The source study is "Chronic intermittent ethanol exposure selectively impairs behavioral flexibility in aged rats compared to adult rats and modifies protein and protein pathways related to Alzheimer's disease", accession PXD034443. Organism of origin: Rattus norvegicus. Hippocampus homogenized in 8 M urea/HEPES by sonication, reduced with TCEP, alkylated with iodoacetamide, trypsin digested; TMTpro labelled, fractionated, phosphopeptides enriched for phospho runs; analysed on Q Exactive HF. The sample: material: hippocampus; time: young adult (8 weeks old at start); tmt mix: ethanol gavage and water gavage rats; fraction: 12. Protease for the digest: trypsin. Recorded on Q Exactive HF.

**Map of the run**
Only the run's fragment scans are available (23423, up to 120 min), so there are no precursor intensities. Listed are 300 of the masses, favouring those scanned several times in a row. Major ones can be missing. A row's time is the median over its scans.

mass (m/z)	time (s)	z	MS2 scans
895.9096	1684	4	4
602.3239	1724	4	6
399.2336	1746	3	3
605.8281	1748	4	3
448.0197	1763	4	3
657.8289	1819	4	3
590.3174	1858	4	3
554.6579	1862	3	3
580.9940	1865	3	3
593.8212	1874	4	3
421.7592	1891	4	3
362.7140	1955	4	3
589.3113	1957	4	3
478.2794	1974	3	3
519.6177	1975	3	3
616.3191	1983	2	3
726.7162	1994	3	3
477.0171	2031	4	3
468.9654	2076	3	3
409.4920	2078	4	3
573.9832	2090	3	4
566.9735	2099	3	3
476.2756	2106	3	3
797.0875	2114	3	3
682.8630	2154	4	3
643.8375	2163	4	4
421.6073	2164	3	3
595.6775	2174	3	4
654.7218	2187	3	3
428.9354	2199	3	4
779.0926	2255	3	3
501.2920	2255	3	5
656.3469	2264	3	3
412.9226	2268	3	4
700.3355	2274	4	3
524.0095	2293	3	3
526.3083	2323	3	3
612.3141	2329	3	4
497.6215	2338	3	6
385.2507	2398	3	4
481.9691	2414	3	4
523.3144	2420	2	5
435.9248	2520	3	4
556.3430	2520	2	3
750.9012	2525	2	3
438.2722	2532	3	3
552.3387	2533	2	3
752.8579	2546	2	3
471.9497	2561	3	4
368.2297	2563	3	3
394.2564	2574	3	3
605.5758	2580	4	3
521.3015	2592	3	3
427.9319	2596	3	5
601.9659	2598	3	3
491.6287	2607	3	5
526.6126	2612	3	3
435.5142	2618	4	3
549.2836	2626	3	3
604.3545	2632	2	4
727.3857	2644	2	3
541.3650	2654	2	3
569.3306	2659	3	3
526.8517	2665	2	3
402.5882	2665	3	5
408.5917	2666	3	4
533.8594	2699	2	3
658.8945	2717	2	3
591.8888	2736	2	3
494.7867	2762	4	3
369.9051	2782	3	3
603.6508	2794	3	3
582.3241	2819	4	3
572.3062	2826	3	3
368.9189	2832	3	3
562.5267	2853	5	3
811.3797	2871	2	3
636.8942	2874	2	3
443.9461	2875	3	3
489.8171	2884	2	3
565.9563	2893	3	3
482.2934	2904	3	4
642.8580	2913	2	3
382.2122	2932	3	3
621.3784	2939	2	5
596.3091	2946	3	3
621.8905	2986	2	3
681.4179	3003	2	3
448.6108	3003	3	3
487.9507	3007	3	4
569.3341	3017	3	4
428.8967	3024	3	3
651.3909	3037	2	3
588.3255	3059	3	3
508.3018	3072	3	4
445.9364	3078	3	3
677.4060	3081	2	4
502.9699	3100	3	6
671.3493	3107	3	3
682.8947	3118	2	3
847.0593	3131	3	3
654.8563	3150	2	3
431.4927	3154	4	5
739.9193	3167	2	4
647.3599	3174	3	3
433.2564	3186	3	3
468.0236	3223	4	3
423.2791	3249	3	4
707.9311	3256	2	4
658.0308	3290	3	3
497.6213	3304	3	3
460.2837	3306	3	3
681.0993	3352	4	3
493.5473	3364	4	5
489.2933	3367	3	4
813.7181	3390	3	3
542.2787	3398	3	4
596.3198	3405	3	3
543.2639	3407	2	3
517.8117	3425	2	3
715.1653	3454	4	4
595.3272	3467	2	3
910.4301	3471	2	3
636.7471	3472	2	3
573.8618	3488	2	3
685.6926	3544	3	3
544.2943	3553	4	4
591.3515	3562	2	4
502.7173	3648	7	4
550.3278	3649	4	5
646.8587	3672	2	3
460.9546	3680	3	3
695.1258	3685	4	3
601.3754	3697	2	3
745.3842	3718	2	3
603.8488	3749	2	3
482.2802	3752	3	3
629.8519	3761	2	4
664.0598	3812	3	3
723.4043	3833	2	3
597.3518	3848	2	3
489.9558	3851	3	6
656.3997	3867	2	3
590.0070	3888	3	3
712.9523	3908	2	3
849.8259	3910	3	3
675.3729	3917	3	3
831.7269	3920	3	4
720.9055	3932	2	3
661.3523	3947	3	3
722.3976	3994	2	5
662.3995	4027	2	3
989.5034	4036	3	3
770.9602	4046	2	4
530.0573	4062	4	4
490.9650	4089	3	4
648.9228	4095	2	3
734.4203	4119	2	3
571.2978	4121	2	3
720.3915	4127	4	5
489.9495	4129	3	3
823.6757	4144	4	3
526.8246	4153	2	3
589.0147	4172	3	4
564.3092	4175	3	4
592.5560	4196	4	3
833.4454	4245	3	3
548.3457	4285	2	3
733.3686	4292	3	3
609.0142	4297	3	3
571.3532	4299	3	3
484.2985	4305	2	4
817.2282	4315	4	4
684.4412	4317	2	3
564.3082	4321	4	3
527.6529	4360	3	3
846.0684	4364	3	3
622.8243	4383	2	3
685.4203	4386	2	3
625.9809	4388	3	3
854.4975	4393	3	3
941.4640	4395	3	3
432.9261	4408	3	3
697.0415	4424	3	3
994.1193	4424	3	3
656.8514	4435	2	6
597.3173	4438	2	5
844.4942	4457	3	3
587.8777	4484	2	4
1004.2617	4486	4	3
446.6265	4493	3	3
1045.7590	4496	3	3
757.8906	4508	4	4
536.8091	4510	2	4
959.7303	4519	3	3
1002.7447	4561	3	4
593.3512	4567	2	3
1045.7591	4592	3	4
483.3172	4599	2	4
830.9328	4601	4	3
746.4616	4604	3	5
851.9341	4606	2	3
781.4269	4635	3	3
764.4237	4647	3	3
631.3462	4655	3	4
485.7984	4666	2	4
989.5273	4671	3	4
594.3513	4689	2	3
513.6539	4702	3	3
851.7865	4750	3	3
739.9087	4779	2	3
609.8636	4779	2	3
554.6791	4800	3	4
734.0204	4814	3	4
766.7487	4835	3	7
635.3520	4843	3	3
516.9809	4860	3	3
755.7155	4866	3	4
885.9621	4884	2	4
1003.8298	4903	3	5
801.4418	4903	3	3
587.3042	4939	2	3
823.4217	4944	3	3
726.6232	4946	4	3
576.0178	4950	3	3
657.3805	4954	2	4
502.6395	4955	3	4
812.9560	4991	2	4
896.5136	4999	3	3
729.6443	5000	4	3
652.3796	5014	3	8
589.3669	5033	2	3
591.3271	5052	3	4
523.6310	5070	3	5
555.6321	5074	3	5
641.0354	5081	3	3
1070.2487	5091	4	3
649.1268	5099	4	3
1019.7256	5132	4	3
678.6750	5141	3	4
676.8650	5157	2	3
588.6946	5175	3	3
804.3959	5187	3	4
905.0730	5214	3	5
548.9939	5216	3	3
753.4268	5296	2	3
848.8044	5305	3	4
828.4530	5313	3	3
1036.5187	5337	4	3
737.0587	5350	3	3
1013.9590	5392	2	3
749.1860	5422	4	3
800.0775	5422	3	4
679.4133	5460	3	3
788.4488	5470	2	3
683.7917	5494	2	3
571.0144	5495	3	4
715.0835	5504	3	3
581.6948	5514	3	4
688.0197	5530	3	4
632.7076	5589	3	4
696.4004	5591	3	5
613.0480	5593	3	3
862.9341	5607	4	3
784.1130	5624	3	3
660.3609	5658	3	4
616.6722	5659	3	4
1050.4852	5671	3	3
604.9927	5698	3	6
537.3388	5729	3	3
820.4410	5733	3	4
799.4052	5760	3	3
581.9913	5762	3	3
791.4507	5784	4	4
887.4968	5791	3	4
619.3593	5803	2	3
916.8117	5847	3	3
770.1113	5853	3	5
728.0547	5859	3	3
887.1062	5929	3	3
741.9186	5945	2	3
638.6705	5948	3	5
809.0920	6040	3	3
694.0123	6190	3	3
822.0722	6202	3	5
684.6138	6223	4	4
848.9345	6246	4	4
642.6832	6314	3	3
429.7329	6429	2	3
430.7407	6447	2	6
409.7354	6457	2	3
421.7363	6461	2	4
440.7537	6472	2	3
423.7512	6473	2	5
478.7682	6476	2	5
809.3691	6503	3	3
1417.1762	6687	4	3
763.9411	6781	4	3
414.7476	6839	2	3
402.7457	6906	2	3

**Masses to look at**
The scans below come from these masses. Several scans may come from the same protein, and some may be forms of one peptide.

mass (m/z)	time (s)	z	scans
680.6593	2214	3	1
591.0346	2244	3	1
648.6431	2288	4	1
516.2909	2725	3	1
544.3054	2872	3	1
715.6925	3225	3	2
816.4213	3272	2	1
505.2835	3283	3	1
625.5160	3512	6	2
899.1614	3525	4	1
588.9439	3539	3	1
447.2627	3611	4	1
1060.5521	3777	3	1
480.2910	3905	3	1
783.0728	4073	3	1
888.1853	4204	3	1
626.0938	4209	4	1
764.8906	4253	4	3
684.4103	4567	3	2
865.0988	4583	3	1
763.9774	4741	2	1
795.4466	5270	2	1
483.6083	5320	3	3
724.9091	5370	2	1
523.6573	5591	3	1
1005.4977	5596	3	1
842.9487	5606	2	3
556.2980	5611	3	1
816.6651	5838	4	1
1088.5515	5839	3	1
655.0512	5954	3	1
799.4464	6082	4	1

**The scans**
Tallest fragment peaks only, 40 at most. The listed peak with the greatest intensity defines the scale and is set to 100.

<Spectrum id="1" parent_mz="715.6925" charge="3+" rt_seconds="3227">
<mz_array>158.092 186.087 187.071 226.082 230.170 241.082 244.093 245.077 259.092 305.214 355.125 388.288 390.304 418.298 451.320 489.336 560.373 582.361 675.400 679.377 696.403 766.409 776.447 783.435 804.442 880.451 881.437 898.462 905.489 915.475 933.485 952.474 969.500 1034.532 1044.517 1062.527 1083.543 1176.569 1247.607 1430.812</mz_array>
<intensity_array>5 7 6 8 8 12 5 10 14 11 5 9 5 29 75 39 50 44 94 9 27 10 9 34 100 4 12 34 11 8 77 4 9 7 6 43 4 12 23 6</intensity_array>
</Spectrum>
Proposed sequence: [+304.2071]-LAADEEENADSNMK[+304.2071]
Probability correct: 0.99
From: Transferrin receptor protein 1 (Tfrc, Q99376)
What each peak is: NA-CO internal 158.092, NA internal 186.087, AD internal 187.071, EN-H2O internal 226.082, EE-H2O internal 241.082, EN internal 244.093, DE internal 245.077, EE internal 259.092, intact tag 305.214, a1 390.304, b1 418.298, y1 451.320, b2 489.336, b3 560.373, y2 582.361, b4 675.400, y3-NH3 679.377, y3 696.403, y4-NH3 766.409, a5 776.447, y4 783.435, b5 804.442, y5-H2O 880.451, y5-NH3 881.437, y5 898.462, a6 905.489, b6-H2O 915.475, b6 933.485, y6-NH3 952.474, y6 969.500, a7 1034.532, b7-H2O 1044.517, b7 1062.527, y7 1083.543, b8 1176.569, b9 1247.607

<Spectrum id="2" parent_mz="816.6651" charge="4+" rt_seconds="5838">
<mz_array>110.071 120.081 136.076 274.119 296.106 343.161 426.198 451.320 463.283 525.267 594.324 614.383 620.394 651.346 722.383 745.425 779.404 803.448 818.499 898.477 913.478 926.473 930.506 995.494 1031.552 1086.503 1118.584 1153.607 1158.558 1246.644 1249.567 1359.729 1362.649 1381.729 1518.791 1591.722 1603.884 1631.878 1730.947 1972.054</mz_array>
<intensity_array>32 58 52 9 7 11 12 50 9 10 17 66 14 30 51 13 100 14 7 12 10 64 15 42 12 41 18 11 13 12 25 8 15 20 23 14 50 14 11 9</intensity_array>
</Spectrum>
Proposed sequence: [+304.2071]-SAMGAGFC[+57.0215]YINDLTVIQSTQGMYK[+304.2071]
Probability correct: 0.99
From: RCG40012, isoform CRA_a (Pgm2l1, A6I6M0)
What each peak is: immonium F 120.081, immonium Y 136.076, IND internal 343.161, y1 451.320, b2 463.283, b3 594.324, y2 614.383, b4 651.346, b5 722.383, y3 745.425, b6 779.404, a7 898.477, y5-NH3 913.478, b7 926.473, y5 930.506, y6 1031.552, b8 1086.503, y7 1118.584, y8 1246.644, b9 1249.567, y9 1359.729, b10 1362.649, b12 1591.722

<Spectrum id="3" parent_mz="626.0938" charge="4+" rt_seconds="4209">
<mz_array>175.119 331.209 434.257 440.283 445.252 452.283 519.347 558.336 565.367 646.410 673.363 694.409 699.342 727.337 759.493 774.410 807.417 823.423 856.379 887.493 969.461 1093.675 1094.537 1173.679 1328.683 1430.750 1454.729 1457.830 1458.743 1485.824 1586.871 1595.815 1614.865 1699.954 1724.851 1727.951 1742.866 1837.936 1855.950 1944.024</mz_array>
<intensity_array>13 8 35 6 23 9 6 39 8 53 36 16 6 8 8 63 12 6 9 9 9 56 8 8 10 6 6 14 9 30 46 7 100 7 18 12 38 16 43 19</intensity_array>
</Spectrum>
Proposed sequence: [+304.2071]-EIVIEERPSQELTDLNGVR
Probability correct: 0.99
From: Methylthioribose-1-phosphate isomerase (Mri1, Q5HZE4)
What each peak is: y1 175.119, y3 331.209, b1 434.257, y4 445.252, a2 519.347, y5 558.336, b3 646.410, y6 673.363, b4 759.493, y7 774.410, y14++ 807.417, y8 887.493, b7 1173.679, y12 1328.683, a10 1457.830, b10 1485.824, a11 1586.871, y14-H2O 1595.815, b11 1614.865, a12 1699.954, y15-H2O 1724.851, b12 1727.951, y15 1742.866, y16-H2O 1837.936, y16 1855.950, b14 1944.024

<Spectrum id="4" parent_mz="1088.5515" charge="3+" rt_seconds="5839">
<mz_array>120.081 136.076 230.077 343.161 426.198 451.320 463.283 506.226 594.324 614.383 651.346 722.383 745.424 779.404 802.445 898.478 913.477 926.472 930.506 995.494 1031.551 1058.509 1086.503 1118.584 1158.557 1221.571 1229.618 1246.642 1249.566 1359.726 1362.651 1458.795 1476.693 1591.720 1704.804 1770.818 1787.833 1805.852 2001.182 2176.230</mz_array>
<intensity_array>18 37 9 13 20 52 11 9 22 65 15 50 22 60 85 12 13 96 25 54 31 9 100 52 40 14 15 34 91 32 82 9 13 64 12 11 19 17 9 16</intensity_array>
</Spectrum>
Same neutral mass as scan 2, at another charge and at about the same time. Shared peaks include that scan's y1, y2, y3, y5, y6, y7, y8 and y9.
Proposed sequence: [+304.2071]-SAMGAGFC[+57.0215]YINDLTVIQSTQGMYK[+304.2071]
Probability correct: 0.99
From: RCG40012, isoform CRA_a (Pgm2l1, A6I6M0)
What each peak is: immonium F 120.081, immonium Y 136.076, ND internal 230.077, IND internal 343.161, y1 451.320, b2 463.283, YIND internal 506.226, b3 594.324, y2 614.383, b4 651.346, b5 722.383, y3 745.424, b6 779.404, y4 802.445, a7 898.478, y5-NH3 913.477, b7 926.472, y5 930.506, y6 1031.551, a8 1058.509, b8 1086.503, y7 1118.584, a9 1221.571, y8-NH3 1229.618, y8 1246.642, b9 1249.566, y9 1359.726, b10 1362.651, y10 1458.795, b11 1476.693, b12 1591.720, b13 1704.804, b14-H2O 1787.833, b14 1805.852

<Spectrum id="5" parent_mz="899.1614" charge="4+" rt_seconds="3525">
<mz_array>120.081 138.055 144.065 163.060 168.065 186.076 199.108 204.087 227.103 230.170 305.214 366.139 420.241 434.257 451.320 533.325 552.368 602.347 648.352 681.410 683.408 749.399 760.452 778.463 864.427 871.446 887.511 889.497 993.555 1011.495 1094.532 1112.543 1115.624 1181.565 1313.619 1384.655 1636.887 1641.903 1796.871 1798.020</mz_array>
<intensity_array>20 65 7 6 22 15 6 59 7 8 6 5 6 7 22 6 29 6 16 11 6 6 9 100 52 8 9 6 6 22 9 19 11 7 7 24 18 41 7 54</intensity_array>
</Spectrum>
Proposed sequence: none found

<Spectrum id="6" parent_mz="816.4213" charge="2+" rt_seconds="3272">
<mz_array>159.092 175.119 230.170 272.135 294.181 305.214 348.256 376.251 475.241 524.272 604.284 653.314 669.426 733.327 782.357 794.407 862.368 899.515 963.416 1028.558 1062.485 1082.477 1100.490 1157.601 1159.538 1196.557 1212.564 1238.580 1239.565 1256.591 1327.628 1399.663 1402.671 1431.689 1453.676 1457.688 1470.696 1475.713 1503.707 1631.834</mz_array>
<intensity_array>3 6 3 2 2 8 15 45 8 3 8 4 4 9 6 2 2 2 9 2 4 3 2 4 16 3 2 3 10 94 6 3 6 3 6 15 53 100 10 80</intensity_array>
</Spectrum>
Proposed sequence: [+304.2071]-APPVTEEEWNR
Probability correct: 0.99
From: TBC1 domain family member 17 (Tbc1d17, A6JAS9)
What each peak is: immonium W 159.092, y1 175.119, y2-NH3 272.135, PPV internal 294.181, intact tag 305.214, a1 348.256, b1 376.251, y3 475.241, PPVTE internal 524.272, y4 604.284, PPVTEE internal 653.314, b4 669.426, y5 733.327, y6 862.368, b6 899.515, y7 963.416, b7 1028.558, y8 1062.485, b8 1157.601, y9 1159.538, y10-H2O 1238.580, y10-NH3 1239.565, y10 1256.591, precursor 1631.834

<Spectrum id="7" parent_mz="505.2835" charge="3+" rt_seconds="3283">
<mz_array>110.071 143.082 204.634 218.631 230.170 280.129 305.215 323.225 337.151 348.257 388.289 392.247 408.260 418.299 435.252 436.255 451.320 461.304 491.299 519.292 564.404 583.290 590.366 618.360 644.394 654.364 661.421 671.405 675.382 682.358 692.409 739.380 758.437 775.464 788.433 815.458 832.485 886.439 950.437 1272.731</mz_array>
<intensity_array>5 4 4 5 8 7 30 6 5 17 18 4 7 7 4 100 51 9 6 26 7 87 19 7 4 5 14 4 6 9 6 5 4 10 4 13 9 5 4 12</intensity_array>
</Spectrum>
Proposed sequence: [+304.2071]-MM[+15.9949]VGNN[-17.0265]LK[+304.2071]
Probability correct: 0.70
From: Calcineurin subunit B type 1 (Ppp3r1, P63100) (or a close relative), if the peptide is right
What each peak is: intact tag 305.215, a1 408.260, b1 436.255, y1 451.320, b2-CH4SO 519.292, y2 564.404, b2 583.290, b3-CH4SO 618.360, y3-NH3 644.394, a3 654.364, y3 661.421, b4-CH4SO 675.382, b3 682.358, b4 739.380, y4-NH3 758.437, y4 775.464, y5-NH3 815.458, y5 832.485, b6-CH4SO 886.439, b6 950.437

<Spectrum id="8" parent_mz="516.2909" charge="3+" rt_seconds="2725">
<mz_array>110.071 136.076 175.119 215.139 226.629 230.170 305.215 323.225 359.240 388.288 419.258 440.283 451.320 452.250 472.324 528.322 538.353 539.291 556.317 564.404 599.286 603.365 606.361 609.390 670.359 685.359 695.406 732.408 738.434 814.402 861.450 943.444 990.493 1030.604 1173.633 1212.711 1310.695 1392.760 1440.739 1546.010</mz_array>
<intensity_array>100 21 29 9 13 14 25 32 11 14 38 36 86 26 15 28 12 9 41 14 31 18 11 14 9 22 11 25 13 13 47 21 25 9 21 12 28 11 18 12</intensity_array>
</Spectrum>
Proposed sequence: [+304.2071]-M[+15.9949]M[+15.9949]VGNNLK[+304.2071]
Probability correct: 0.99
From: Calcineurin subunit B type 1 (Ppp3r1, P63100) (or a close relative)
What each peak is: intact tag 305.215, y1 451.320, b1 452.250, y2 564.404, b2 599.286, a3 670.359

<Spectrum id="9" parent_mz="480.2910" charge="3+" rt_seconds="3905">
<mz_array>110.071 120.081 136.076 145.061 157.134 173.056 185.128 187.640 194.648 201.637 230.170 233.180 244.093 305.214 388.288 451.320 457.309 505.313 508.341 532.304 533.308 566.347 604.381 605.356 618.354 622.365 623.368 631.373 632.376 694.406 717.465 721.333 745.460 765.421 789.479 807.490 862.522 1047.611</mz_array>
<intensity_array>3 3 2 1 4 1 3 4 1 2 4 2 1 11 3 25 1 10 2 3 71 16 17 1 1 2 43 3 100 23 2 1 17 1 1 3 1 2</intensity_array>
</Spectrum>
Proposed sequence: [+304.2071]-PMVLAGDK[+304.2071]
Probability correct: 0.99
From: Voltage-dependent calcium channel subunit alpha-2/delta-1 (Cacna2d1, P54290)
What each peak is: GD-CO internal 145.061, LA-CO internal 157.134, GD internal 173.056, LA internal 185.128, AGD internal 244.093, intact tag 305.214, y1 451.320, a2 505.313, b2 533.308, y2 566.347, a3 604.381, y3-H2O 605.356, y3 623.368, b3 632.376, y4 694.406, a4 717.465, b4 745.460, y5-H2O 789.479, y5 807.490

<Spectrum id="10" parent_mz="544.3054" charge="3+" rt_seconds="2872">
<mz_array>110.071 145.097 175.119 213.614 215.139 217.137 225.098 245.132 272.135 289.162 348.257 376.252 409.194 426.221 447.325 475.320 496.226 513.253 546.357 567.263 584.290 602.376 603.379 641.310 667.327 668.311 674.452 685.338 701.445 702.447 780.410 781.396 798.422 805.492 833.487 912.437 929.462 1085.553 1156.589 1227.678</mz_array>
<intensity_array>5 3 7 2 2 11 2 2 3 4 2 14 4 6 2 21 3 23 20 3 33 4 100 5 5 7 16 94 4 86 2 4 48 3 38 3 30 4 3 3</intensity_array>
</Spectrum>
Proposed sequence: [+304.2071]-AVAGVMITASHNR
Probability correct: 0.99
From: RCG40012, isoform CRA_a (Pgm2l1, A6I6M0)
What each peak is: immonium H 110.071, y1 175.119, y3++ 213.614, IT internal 215.139, MI-CO internal 217.137, SH internal 225.098, MI internal 245.132, y2-NH3 272.135, y2 289.162, a1 348.257, b1 376.252, y3-NH3 409.194, y3 426.221, a2 447.325, b2 475.320, y4-NH3 496.226, y4 513.253, b3 546.357, y5-NH3 567.263, y5 584.290, b4 603.379, y6-H2O 667.327, y6-NH3 668.311, a5 674.452, y6 685.338, b5 702.447, y7-H2O 780.410, y7-NH3 781.396, y7 798.422, a6 805.492, b6 833.487, y8-NH3 912.437, y8 929.462, y10 1085.553, y11 1156.589

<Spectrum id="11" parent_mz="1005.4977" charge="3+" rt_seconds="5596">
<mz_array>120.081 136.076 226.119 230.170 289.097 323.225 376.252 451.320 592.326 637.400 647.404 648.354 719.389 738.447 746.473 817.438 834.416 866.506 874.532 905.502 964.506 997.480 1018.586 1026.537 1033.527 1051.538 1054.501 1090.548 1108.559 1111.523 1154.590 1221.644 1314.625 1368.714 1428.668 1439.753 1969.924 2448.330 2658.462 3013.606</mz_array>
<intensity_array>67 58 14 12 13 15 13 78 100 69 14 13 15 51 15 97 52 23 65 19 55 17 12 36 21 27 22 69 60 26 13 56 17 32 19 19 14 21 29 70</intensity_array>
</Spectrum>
Proposed sequence: [+304.2071]-ASEPQFSGLFAFNC[+57.0215]QC[+57.0215]QTWK[+304.2071]
Probability correct: 0.99
From: Muskelin (Mkln1, Q99PV3)
What each peak is: immonium F 120.081, PQ internal 226.119, C[+57.0215]Q internal 289.097, b1 376.252, y1 451.320, b3 592.326, y2 637.400, y3 738.447, b5 817.438, y4 866.506, b6 964.506, y5 1026.537, b7-H2O 1033.527, b7 1051.538, b8-H2O 1090.548, b8 1108.559, y6 1154.590, b9 1221.644, y7 1314.625, b10 1368.714, y8 1428.668, b11 1439.753

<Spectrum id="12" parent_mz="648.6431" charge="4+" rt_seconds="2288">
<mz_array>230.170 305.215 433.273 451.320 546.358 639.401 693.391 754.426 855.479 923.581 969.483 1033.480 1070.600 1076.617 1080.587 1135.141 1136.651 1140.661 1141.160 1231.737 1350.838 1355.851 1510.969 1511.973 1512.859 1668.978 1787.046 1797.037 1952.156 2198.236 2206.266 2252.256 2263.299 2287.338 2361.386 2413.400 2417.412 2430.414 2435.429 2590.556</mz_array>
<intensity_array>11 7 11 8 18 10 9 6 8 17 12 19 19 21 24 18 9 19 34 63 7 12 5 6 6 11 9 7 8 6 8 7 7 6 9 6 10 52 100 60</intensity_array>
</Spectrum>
Proposed sequence: [+304.2071]-K[+304.2071]ADGVK[+304.2071]PQTN[+0.9840]STK[+304.2071]
Probability correct: 0.90
From: Calcium/calmodulin-dependent protein kinase type II subunit beta (Camk2b, P08413)
What each peak is: intact tag 305.215, y1 451.320, y3 639.401, y4 754.426, y5 855.479, b3 923.581, y7 1080.587, b6 1511.973, y10 1668.978

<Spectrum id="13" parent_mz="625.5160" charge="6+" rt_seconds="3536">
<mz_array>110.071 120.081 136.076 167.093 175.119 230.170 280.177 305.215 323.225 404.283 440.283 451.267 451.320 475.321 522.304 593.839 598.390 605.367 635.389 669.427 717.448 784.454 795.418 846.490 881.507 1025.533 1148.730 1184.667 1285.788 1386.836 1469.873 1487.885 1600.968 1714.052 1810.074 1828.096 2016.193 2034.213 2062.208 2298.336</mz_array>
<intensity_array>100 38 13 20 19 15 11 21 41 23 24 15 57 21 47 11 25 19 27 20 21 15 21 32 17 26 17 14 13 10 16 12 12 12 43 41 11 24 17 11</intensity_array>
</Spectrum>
Proposed sequence: [+304.2071]-NSK[+304.2071]PIHTTILNPHVHVIGEDAAC[+57.0215]IAYIR
Probability correct: 0.99
From: Calcium/calmodulin-dependent protein kinase type II subunit beta (Camk2b, P08413) (or a close relative)
What each peak is: immonium H 110.071, immonium Y 136.076, y1 175.119, intact tag 305.215, y3 451.267, y4 522.304, y5 635.389, y6 795.418, b5 1148.730, b6 1285.788, b7 1386.836, b8-H2O 1469.873, b8 1487.885, b9 1600.968, b10 1714.052, b11-H2O 1810.074, b11 1828.096, a13 2034.213, b13 2062.208, b15 2298.336

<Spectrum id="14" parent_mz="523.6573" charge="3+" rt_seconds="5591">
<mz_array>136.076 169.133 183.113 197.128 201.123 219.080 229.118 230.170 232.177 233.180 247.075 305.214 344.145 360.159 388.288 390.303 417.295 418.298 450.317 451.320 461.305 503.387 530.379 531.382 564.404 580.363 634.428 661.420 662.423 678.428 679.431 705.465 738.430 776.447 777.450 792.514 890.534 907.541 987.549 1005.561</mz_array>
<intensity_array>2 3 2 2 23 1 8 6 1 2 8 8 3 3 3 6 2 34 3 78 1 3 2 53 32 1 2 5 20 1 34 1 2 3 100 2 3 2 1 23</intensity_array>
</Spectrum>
Proposed sequence: [+304.2071]-LLMDIDLK[+304.2071]
Probability correct: 0.99
From: Vacuolar protein sorting 13 homolog C (Vps13c, A0A8I5ZMR7)
What each peak is: DI-CO internal 201.123, MD-CO internal 219.080, DI internal 229.118, MD internal 247.075, intact tag 305.214, DID internal 344.145, LMD internal 360.159, a1 390.303, b1 418.298, y1 451.320, a2 503.387, b2 531.382, y2 564.404, a3 634.428, y3-H2O 661.420, b3 662.423, y3 679.431, b4 777.450, y4 792.514, b5 890.534, y5 907.541, b6-H2O 987.549, b6 1005.561

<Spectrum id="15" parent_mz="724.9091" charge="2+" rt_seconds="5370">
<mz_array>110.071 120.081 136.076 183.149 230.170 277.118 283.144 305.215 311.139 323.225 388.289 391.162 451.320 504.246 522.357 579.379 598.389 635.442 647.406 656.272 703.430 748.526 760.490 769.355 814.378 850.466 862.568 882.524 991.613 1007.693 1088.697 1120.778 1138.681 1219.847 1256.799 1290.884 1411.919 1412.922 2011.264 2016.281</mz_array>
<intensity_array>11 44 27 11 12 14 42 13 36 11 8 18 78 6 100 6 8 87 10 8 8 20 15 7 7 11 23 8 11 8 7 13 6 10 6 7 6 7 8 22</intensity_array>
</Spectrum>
Proposed sequence: FYFENLLAK[+304.2071]
Probability correct: 0.99
From: Calcium/calmodulin-dependent protein kinase type II subunit beta (Camk2b, P08413)
What each peak is: immonium F 120.081, immonium Y 136.076, FE internal 277.118, a2 283.144, intact tag 305.215, b2 311.139, FEN internal 391.162, y1 451.320, FENL internal 504.246, y2 522.357, y3 635.442, y4 748.526, b6 814.378, y5 862.568, y6 991.613, y7 1138.681

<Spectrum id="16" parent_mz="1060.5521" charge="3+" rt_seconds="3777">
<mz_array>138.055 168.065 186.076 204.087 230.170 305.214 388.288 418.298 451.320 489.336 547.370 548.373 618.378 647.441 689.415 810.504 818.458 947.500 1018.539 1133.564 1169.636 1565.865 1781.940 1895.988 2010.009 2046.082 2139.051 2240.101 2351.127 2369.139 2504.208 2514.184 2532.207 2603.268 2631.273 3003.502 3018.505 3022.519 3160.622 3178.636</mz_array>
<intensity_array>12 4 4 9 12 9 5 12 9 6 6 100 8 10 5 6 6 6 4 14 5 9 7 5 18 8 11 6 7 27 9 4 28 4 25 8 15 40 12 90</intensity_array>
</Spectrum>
Proposed sequence: [+304.2071]-LAEAEEADK[+304.2071]SENDETEYVPK[+304.2071]
Probability correct: 0.99
From: Transferrin receptor protein 1 (Tfrc, Q99376)
What each peak is: intact tag 305.214, b1 418.298, y1 451.320, b2 489.336, y2 548.373, b3 618.378, y3 647.441, b4 689.415, y4 810.504, b5 818.458, b6 947.500, b7 1018.539, b8 1133.564, y7 1169.636, b9 1565.865, b11 1781.940, b12 1895.988

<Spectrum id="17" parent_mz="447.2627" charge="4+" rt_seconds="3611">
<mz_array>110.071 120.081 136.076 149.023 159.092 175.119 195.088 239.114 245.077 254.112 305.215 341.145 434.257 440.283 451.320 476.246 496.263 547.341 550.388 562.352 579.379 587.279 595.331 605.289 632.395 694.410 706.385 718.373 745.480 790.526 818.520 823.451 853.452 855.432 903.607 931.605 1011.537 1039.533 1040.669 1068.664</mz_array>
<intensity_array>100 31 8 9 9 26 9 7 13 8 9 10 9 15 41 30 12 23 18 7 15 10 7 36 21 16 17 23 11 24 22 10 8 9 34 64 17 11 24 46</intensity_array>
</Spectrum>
Proposed sequence: [+304.2071]-RFPILHLESVDR
Probability correct: 0.99
From: Myosin-9 (Myh9, A0A8J8XU90)
What each peak is: immonium H 110.071, immonium F 120.081, y1 175.119, intact tag 305.215, y4 476.246, y5-H2O 587.279, y5 605.289, y6 718.373, a4 790.526, b4 818.520, y7 855.432, a5 903.607, b5 931.605, a6 1040.669, b6 1068.664

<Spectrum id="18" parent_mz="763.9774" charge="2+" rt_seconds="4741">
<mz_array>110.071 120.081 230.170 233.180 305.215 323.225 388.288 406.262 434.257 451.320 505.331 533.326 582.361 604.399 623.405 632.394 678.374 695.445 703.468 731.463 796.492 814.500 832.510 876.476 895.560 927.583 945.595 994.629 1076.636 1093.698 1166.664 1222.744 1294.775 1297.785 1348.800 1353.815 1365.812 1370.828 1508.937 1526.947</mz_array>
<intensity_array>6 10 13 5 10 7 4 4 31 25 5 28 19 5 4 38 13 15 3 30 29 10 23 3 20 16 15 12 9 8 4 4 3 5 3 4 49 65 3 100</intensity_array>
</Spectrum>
Proposed sequence: [+304.2071]-EVVVTLMK[+304.2071]
Probability correct: 0.99
From: Vacuolar protein sorting 13 homolog C (Vps13c, A0A8I5ZMR7)
What each peak is: intact tag 305.215, a1 406.262, b1 434.257, y1 451.320, a2 505.331, b2 533.326, y2 582.361, a3 604.399, b3 632.394, y3 695.445, a4 703.468, b4 731.463, y4 796.492, b5-H2O 814.500, b5 832.510, y5 895.560, b6-H2O 927.583, b6 945.595, y6 994.629, b7 1076.636, y7 1093.698, precursor 1526.947

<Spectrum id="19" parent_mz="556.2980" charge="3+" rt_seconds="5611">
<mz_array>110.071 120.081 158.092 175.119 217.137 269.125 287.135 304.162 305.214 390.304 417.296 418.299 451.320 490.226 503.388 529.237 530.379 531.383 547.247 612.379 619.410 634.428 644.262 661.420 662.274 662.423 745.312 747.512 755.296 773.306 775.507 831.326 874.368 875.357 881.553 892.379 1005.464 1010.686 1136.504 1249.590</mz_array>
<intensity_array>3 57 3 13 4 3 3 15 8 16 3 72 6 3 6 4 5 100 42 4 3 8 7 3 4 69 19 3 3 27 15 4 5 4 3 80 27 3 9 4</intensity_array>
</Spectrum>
Proposed sequence: [+304.2071]-IIMLFT[-18.0106]DGGEER
Probability correct: 0.85
From: Voltage-dependent calcium channel subunit alpha-2/delta-1 (Cacna2d1, P54290)
What each peak is: immonium F 120.081, y1-NH3 158.092, y1 175.119, y2-NH3 287.135, y2 304.162, intact tag 305.214, a1 390.304, b1 418.299, y4 490.226, a2 503.388, y5-H2O 529.237, b2 531.383, y5 547.247, a3 634.428, y6-H2O 644.262, y6 662.274, b3 662.423, y7 745.312, a4 747.512, b4 775.507, y8-H2O 874.368, y8-NH3 875.357, y8 892.379, y9 1005.464, y10 1136.504, y11 1249.590

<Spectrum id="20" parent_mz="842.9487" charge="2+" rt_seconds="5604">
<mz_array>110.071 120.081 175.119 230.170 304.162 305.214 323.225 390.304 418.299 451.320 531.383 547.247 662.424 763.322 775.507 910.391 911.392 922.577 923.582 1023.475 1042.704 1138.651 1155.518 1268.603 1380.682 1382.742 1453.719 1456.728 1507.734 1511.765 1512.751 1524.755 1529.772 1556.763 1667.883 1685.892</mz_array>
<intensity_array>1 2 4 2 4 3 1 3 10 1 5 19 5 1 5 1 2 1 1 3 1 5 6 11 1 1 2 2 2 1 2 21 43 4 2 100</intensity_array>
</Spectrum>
Relative to scan 19, the neutral mass is about 18.01 Da heavier. The peaks in common include that scan's b1, b2, b3, b4, y1, y2 and y5. Shifted by that mass: that scan's y7 to 763.322, y8 to 910.391, y9 to 1023.475.
Proposed sequence: [+304.2071]-IIMLFTDGGEER
Probability correct: 0.99
From: Voltage-dependent calcium channel subunit alpha-2/delta-1 (Cacna2d1, P54290)
What each peak is: immonium F 120.081, y1 175.119, y2 304.162, intact tag 305.214, a1 390.304, b1 418.299, b2 531.383, y5 547.247, b3 662.424, y7 763.322, b4 775.507, y8 910.391, b5 922.577, y9 1023.475, b7 1138.651

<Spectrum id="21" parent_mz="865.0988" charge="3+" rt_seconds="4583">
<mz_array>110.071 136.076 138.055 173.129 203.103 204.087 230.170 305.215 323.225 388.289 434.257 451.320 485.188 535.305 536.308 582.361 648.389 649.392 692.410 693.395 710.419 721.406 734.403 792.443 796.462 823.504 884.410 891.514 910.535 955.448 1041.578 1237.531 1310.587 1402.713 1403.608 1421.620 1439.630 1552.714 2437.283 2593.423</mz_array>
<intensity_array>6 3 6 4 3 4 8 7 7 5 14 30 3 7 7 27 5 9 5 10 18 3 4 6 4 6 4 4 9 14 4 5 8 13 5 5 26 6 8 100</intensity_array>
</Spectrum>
Proposed sequence: unknown

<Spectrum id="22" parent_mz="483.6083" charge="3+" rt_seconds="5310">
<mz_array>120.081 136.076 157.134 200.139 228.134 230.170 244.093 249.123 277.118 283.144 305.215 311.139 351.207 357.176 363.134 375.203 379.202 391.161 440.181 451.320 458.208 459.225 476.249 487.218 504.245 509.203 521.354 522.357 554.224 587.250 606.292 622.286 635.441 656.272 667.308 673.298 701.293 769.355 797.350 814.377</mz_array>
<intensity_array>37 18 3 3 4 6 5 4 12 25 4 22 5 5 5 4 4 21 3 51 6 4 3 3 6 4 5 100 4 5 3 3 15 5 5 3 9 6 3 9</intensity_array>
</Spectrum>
The same neutral mass as scan 15, in a different charge state. Recurring here: that scan's b2, b6, y1, y2 and y3.
Proposed sequence: FYFENLLAK[+304.2071]
Probability correct: 0.99
From: Calcium/calmodulin-dependent protein kinase type II subunit beta (Camk2b, P08413)
What each peak is: immonium F 120.081, immonium Y 136.076, NL-CO internal 200.139, NL internal 228.134, EN internal 244.093, FE-CO internal 249.123, FE internal 277.118, a2 283.144, intact tag 305.215, b2 311.139, ENL internal 357.176, FEN internal 391.161, YFE internal 440.181, y1 451.320, b3 458.208, FENL internal 504.245, y2 522.357, YFEN internal 554.224, b4 587.250, y3 635.441, a5 673.298, b5 701.293, b6-NH3 797.350, b6 814.377

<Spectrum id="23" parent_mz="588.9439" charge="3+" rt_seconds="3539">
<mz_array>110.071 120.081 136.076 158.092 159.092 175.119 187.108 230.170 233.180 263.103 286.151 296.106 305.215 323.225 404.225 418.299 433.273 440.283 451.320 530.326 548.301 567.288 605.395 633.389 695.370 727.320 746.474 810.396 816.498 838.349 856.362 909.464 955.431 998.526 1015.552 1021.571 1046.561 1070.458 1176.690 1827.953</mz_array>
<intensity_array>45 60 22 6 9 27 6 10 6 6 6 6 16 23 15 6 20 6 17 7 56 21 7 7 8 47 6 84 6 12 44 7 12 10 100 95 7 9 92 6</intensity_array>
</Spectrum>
Proposed sequence: [+304.2071]-QDFDVEC[+57.0215]YTQR
Probability correct: 0.99
From: CRK SH3-binding GNRP (Rapgef1, F1M8L9)
What each peak is: immonium F 120.081, immonium Y 136.076, y1-NH3 158.092, y1 175.119, DF internal 263.103, y2-NH3 286.151, intact tag 305.215, y3 404.225, b1 433.273, b2 548.301, y4 567.288, b3 695.370, y5 727.320, b4 810.396, y6-H2O 838.349, y6 856.362, b5 909.464, y7 955.431, y8 1070.458

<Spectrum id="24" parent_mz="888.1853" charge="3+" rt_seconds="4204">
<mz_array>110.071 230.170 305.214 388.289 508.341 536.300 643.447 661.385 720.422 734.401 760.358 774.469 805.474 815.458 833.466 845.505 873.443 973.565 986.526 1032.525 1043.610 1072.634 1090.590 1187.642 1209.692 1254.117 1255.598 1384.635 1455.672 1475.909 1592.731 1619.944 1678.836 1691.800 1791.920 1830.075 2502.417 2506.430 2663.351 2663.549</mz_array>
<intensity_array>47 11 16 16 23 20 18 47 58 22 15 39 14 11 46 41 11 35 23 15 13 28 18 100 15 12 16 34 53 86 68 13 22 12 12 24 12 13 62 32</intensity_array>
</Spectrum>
Proposed sequence: [+304.2071]-SGSPTVPIK[+304.2071]PPC[+57.0215]IPN[+0.9840]GK[+304.2071]
Probability correct: 0.95
From: Calcium/calmodulin-dependent protein kinase type II subunit delta (Camk2d, P15791)
What each peak is: intact tag 305.214, y2 508.341, b3 536.300, PIK[+304.2071] internal 643.447, y4 720.422, b5 734.401, a6 805.474, b6-H2O 815.458, b6 833.466, b8 1043.610, y7 1090.590, y8 1187.642, b9 1475.909, y9 1619.944

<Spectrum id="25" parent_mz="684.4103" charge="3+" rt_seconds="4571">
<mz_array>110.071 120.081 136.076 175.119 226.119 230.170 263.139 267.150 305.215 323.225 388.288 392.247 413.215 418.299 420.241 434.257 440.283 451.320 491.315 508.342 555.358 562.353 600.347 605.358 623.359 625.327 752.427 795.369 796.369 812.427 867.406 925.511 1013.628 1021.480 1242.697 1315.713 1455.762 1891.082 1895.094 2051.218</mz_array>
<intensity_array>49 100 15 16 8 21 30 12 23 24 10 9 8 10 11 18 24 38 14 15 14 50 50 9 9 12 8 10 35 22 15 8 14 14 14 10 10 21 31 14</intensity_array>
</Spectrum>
Proposed sequence: [+304.2071]-K[+304.2071]FEILPDGLPSAR
Probability correct: 0.90
From: FERM domain-containing protein 6 (Frmd6, Q8VII0)
What each peak is: immonium F 120.081, y1 175.119, intact tag 305.215, y4-NH3 413.215, y6 600.347, y8 812.427, y9 925.511, b3 1013.628, precursor 2051.218

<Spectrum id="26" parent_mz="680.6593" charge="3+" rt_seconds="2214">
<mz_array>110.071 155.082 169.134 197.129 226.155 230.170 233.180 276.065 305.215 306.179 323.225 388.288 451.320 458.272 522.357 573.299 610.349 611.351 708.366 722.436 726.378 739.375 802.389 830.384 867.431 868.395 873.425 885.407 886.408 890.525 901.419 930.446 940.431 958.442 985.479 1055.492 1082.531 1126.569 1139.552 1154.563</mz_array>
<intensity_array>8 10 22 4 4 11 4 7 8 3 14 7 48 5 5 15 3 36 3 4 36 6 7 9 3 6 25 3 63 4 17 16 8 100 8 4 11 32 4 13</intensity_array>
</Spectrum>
Proposed sequence: TSIRDPC[+57.0215]AGPVC[+57.0215]DC[+57.0215]K[+304.2071]
Probability correct: 0.99
From: Voltage-dependent calcium channel subunit alpha-2/delta-1 (Cacna2d1, P54290)
What each peak is: GP internal 155.082, PV-CO internal 169.134, PV internal 197.129, C[+57.0215]D internal 276.065, intact tag 305.215, y2++ 306.179, y1 451.320, b4 458.272, b5 573.299, y2 611.351, y3-H2O 708.366, y3 726.378, a7 802.389, b7 830.384, y4-H2O 868.395, a8 873.425, y4 886.408, b8 901.419, a9 930.446, b9-H2O 940.431, b9 958.442, y5 985.479, b10 1055.492, y6 1082.531, a11 1126.569, y7 1139.552, b11 1154.563

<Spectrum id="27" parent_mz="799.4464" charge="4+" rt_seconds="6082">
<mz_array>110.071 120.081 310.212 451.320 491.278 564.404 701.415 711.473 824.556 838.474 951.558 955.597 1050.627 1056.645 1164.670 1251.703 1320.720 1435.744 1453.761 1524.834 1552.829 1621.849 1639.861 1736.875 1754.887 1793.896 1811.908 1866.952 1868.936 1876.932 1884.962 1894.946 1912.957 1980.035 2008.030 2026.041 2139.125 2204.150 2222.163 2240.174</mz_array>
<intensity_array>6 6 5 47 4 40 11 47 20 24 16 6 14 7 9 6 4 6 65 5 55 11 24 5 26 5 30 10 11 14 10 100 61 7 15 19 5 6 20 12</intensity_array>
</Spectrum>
Proposed sequence: [+304.2071]-GEPLHIVNSSDVSDGTLLTMLFIK[+304.2071]
Probability correct: 0.99
From: Vacuolar protein sorting 13 homolog C (Vps13c, A0A8I5ZMR7)
What each peak is: immonium H 110.071, immonium F 120.081, y1 451.320, b2 491.278, y2 564.404, b4 701.415, y3 711.473, y4 824.556, b5 838.474, b6 951.558, y5 955.597, b7 1050.627, y6 1056.645, b8 1164.670, b9 1251.703, b10-H2O 1320.720, b11-H2O 1435.744, b11 1453.761, a12 1524.834, b12 1552.829, b13-H2O 1621.849, b13 1639.861, b14-H2O 1736.875, b14 1754.887, b15-H2O 1793.896, b15 1811.908, a16 1884.962, b16-H2O 1894.946, b16 1912.957, b17-H2O 2008.030, b17 2026.041, b18 2139.125, b19-H2O 2222.163, b19 2240.174

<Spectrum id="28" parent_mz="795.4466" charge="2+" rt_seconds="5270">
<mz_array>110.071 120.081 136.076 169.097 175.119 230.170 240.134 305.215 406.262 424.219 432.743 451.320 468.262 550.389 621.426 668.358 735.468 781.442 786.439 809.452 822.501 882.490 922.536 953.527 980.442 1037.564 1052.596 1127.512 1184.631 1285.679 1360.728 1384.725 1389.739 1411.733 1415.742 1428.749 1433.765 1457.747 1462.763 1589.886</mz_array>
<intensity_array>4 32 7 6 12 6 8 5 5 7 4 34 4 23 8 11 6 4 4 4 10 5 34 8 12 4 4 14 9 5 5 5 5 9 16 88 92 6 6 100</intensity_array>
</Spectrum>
Proposed sequence: [+304.2071]-TFDLTAVSYLR
Probability correct: 0.99
From: Vacuolar protein sorting 13 homolog C (Vps13c, A0A8I5ZMR7)
What each peak is: immonium F 120.081, immonium Y 136.076, y1 175.119, intact tag 305.215, b1 406.262, b3 668.358, b4 781.442, precursor-H2O++ 786.439, y7 809.452, b5 882.490, y8 922.536, b6 953.527, y9 1037.564, b7 1052.596, y10 1184.631, precursor 1589.886

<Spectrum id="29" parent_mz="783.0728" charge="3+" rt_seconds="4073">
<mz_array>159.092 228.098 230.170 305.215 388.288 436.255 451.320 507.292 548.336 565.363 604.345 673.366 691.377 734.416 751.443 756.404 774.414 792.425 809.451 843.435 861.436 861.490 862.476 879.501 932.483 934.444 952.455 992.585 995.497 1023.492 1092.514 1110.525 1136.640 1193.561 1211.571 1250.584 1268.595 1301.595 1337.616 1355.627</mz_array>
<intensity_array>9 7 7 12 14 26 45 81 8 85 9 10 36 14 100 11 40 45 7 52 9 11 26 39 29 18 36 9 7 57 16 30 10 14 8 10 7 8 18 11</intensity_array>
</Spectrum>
Proposed sequence: [+304.2071]-MAPSTC[+57.0215]ASTGSLQWNK[+304.2071]
Probability correct: 0.99
From: Disintegrin and metalloproteinase domain-containing protein 10 (Adam10, Q10743)
What each peak is: immonium W 159.092, intact tag 305.215, b1 436.255, y1 451.320, b2 507.292, y2-NH3 548.336, y2 565.363, b3 604.345, b4-H2O 673.366, b4 691.377, y3-NH3 734.416, y3 751.443, b5-H2O 774.414, b5 792.425, y4-H2O 861.490, y4-NH3 862.476, y4 879.501, b6-H2O 934.444, b6 952.455, y5 992.585, a7 995.497, b7 1023.492, b8-H2O 1092.514, b8 1110.525, y7 1136.640, b9-H2O 1193.561, b9 1211.571, b10-H2O 1250.584, b10 1268.595, b11-H2O 1337.616, b11 1355.627

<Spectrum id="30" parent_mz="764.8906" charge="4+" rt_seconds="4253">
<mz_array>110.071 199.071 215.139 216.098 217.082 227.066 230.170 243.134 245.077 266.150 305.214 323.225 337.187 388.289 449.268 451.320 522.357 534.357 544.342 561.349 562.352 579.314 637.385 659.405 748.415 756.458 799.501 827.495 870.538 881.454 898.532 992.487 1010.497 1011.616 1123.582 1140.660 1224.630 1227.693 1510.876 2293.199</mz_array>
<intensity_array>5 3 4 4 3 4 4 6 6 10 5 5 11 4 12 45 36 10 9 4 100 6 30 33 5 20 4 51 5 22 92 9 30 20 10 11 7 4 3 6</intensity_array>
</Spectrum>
Proposed sequence: [+304.2071]-GSLPPAALESSDSTNTTIEDEDAK[+304.2071]
Probability correct: 0.99
From: a variant or close relative of Calcium/calmodulin-dependent protein kinase type II subunit beta (Camk2b, P08413)
What each peak is: ES-H2O internal 199.071, TI internal 215.139, TN internal 216.098, ES internal 217.082, ED-H2O internal 227.066, LE internal 243.134, ED internal 245.077, PPA internal 266.150, intact tag 305.214, PPAA internal 337.187, b2 449.268, y1 451.320, y2 522.357, a3 534.357, b3-H2O 544.342, b3 562.352, PPAALE internal 579.314, y3 637.385, b4 659.405, y4-H2O 748.415, b5 756.458, a6 799.501, b6 827.495, a7 870.538, y5 881.454, b7 898.532, y6-H2O 992.487, y6 1010.497, b8 1011.616, y7 1123.582, b9 1140.660, y8 1224.630, b10 1227.693

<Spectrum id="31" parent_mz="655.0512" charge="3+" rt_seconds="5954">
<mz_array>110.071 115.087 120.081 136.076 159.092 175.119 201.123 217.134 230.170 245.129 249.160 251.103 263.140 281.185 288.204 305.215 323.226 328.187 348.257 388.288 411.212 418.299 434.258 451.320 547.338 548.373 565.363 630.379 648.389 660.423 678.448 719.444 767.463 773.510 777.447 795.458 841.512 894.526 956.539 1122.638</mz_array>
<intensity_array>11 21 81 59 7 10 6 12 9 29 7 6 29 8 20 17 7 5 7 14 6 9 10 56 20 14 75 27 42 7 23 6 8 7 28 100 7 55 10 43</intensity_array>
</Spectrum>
Proposed sequence: [+304.2071]-ELTFVLDYINK[+304.2071]
Probability correct: 0.99
From: WD repeat-containing protein 75 (Wdr75, A6INT4)
What each peak is: immonium F 120.081, immonium Y 136.076, intact tag 305.215, VLD internal 328.187, b1 434.258, y1 451.320, b2 547.338, y2 565.363, b3-H2O 630.379, b3 648.389, y3 678.448, a4 767.463, b4-H2O 777.447, b4 795.458, y4 841.512, b5 894.526, y5 956.539, b7 1122.638

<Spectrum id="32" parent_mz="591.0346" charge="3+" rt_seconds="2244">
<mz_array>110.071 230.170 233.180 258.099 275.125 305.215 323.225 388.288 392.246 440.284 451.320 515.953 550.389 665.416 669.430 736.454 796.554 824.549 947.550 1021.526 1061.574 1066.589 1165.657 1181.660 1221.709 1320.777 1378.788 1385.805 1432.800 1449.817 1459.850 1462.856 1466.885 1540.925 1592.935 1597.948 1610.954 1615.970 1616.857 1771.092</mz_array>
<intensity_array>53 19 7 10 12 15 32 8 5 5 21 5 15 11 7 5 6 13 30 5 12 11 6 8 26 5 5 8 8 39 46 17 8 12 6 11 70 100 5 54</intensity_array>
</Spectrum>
Proposed sequence: [+304.2071]-SK[+304.2071]PNADVK[+304.2071]
Probability correct: 0.99
From: RCG40012, isoform CRA_a (Pgm2l1, A6I6M0)
What each peak is: intact tag 305.215, b1 392.246, y1 451.320, y2 550.389, y3 665.416, y4 736.454, a2 796.554, b2 824.549, y6 947.550, b6 1221.709, b7 1320.777, precursor 1771.092

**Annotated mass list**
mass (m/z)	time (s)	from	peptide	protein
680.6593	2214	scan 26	TSIRDPC[+57.0215]AGPVC[+57.0215]DC[+57.0215]K[+304.2071]	Cacna2d1
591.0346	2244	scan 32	[+304.2071]-SK[+304.2071]PNADVK[+304.2071]	Pgm2l1
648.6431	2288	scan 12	[+304.2071]-K[+304.2071]ADGVK[+304.2071]PQTN[+0.9840]STK[+304.2071]	Camk2b
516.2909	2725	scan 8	[+304.2071]-M[+15.9949]M[+15.9949]VGNNLK[+304.2071]	Ppp3r1 (or a close relative)
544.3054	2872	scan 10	[+304.2071]-AVAGVMITASHNR	Pgm2l1
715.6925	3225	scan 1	[+304.2071]-LAADEEENADSNMK[+304.2071]	Tfrc
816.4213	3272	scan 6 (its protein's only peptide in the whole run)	[+304.2071]-APPVTEEEWNR	Tbc1d17 (rests on one peptide)
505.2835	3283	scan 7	[+304.2071]-MM[+15.9949]VGNN[-17.0265]LK[+304.2071] (uncertain)	Ppp3r1 (or a close relative), if the peptide is right
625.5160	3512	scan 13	[+304.2071]-NSK[+304.2071]PIHTTILNPHVHVIGEDAAC[+57.0215]IAYIR	Camk2b (or a close relative)
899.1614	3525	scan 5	unknown	-
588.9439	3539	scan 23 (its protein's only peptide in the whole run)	[+304.2071]-QDFDVEC[+57.0215]YTQR	Rapgef1 (rests on one peptide)
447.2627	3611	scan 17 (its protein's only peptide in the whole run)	[+304.2071]-RFPILHLESVDR	Myh9 (rests on one peptide)
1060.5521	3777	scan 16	[+304.2071]-LAEAEEADK[+304.2071]SENDETEYVPK[+304.2071]	Tfrc
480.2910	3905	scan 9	[+304.2071]-PMVLAGDK[+304.2071]	Cacna2d1
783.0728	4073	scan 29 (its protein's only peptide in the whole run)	[+304.2071]-MAPSTC[+57.0215]ASTGSLQWNK[+304.2071]	Adam10 (rests on one peptide)
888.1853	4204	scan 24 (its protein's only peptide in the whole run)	[+304.2071]-SGSPTVPIK[+304.2071]PPC[+57.0215]IPN[+0.9840]GK[+304.2071]	Camk2d (rests on one peptide)
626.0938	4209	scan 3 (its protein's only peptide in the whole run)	[+304.2071]-EIVIEERPSQELTDLNGVR	Mri1 (rests on one peptide)
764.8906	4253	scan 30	[+304.2071]-GSLPPAALESSDSTNTTIEDEDAK[+304.2071]	a variant or close relative of Camk2b
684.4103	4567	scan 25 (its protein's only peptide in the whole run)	[+304.2071]-K[+304.2071]FEILPDGLPSAR	Frmd6 (rests on one peptide)
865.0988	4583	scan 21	unknown	-
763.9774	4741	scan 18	[+304.2071]-EVVVTLMK[+304.2071]	Vps13c
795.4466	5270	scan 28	[+304.2071]-TFDLTAVSYLR	Vps13c
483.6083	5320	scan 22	FYFENLLAK[+304.2071]	Camk2b
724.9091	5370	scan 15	FYFENLLAK[+304.2071]	Camk2b
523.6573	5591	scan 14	[+304.2071]-LLMDIDLK[+304.2071]	Vps13c
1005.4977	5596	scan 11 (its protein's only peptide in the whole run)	[+304.2071]-ASEPQFSGLFAFNC[+57.0215]QC[+57.0215]QTWK[+304.2071]	Mkln1 (rests on one peptide)
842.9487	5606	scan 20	[+304.2071]-IIMLFTDGGEER	Cacna2d1
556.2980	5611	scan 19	[+304.2071]-IIMLFT[-18.0106]DGGEER	Cacna2d1
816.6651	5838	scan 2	[+304.2071]-SAMGAGFC[+57.0215]YINDLTVIQSTQGMYK[+304.2071]	Pgm2l1
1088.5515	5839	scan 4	[+304.2071]-SAMGAGFC[+57.0215]YINDLTVIQSTQGMYK[+304.2071]	Pgm2l1
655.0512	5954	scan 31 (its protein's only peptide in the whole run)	[+304.2071]-ELTFVLDYINK[+304.2071]	Wdr75 (rests on one peptide)
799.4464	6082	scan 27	[+304.2071]-GEPLHIVNSSDVSDGTLLTMLFIK[+304.2071]	Vps13c

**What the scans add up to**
- Scans 1 and 16: 2 peptides of Transferrin receptor protein 1 (Tfrc, Q99376). These scans cover residues 40-53 and 101-120 of its 761 residues.
- Scans 2, 4, 10 and 32: 3 peptides of RCG40012, isoform CRA_a (Pgm2l1, A6I6M0). These scans cover residues 74-97, 166-178 and 372-379 of its 621 residues.
- Scans 9, 19, 20 and 26: 3 peptides of Voltage-dependent calcium channel subunit alpha-2/delta-1 (Cacna2d1, P54290). These scans cover residues 356-367, 432-439 and 816-830 of its 1091 residues.
- Scans 12, 13, 15, 22 and 30: 4 peptides of Calcium/calmodulin-dependent protein kinase type II subunit beta (Camk2b, P08413) or of its close relatives.
- Scans 14, 18, 27 and 28: 4 peptides of Vacuolar protein sorting 13 homolog C (Vps13c, A0A8I5ZMR7). These scans cover residues 926-936, 1408-1415, 1464-1487 and 1728-1735 of its 3718 residues.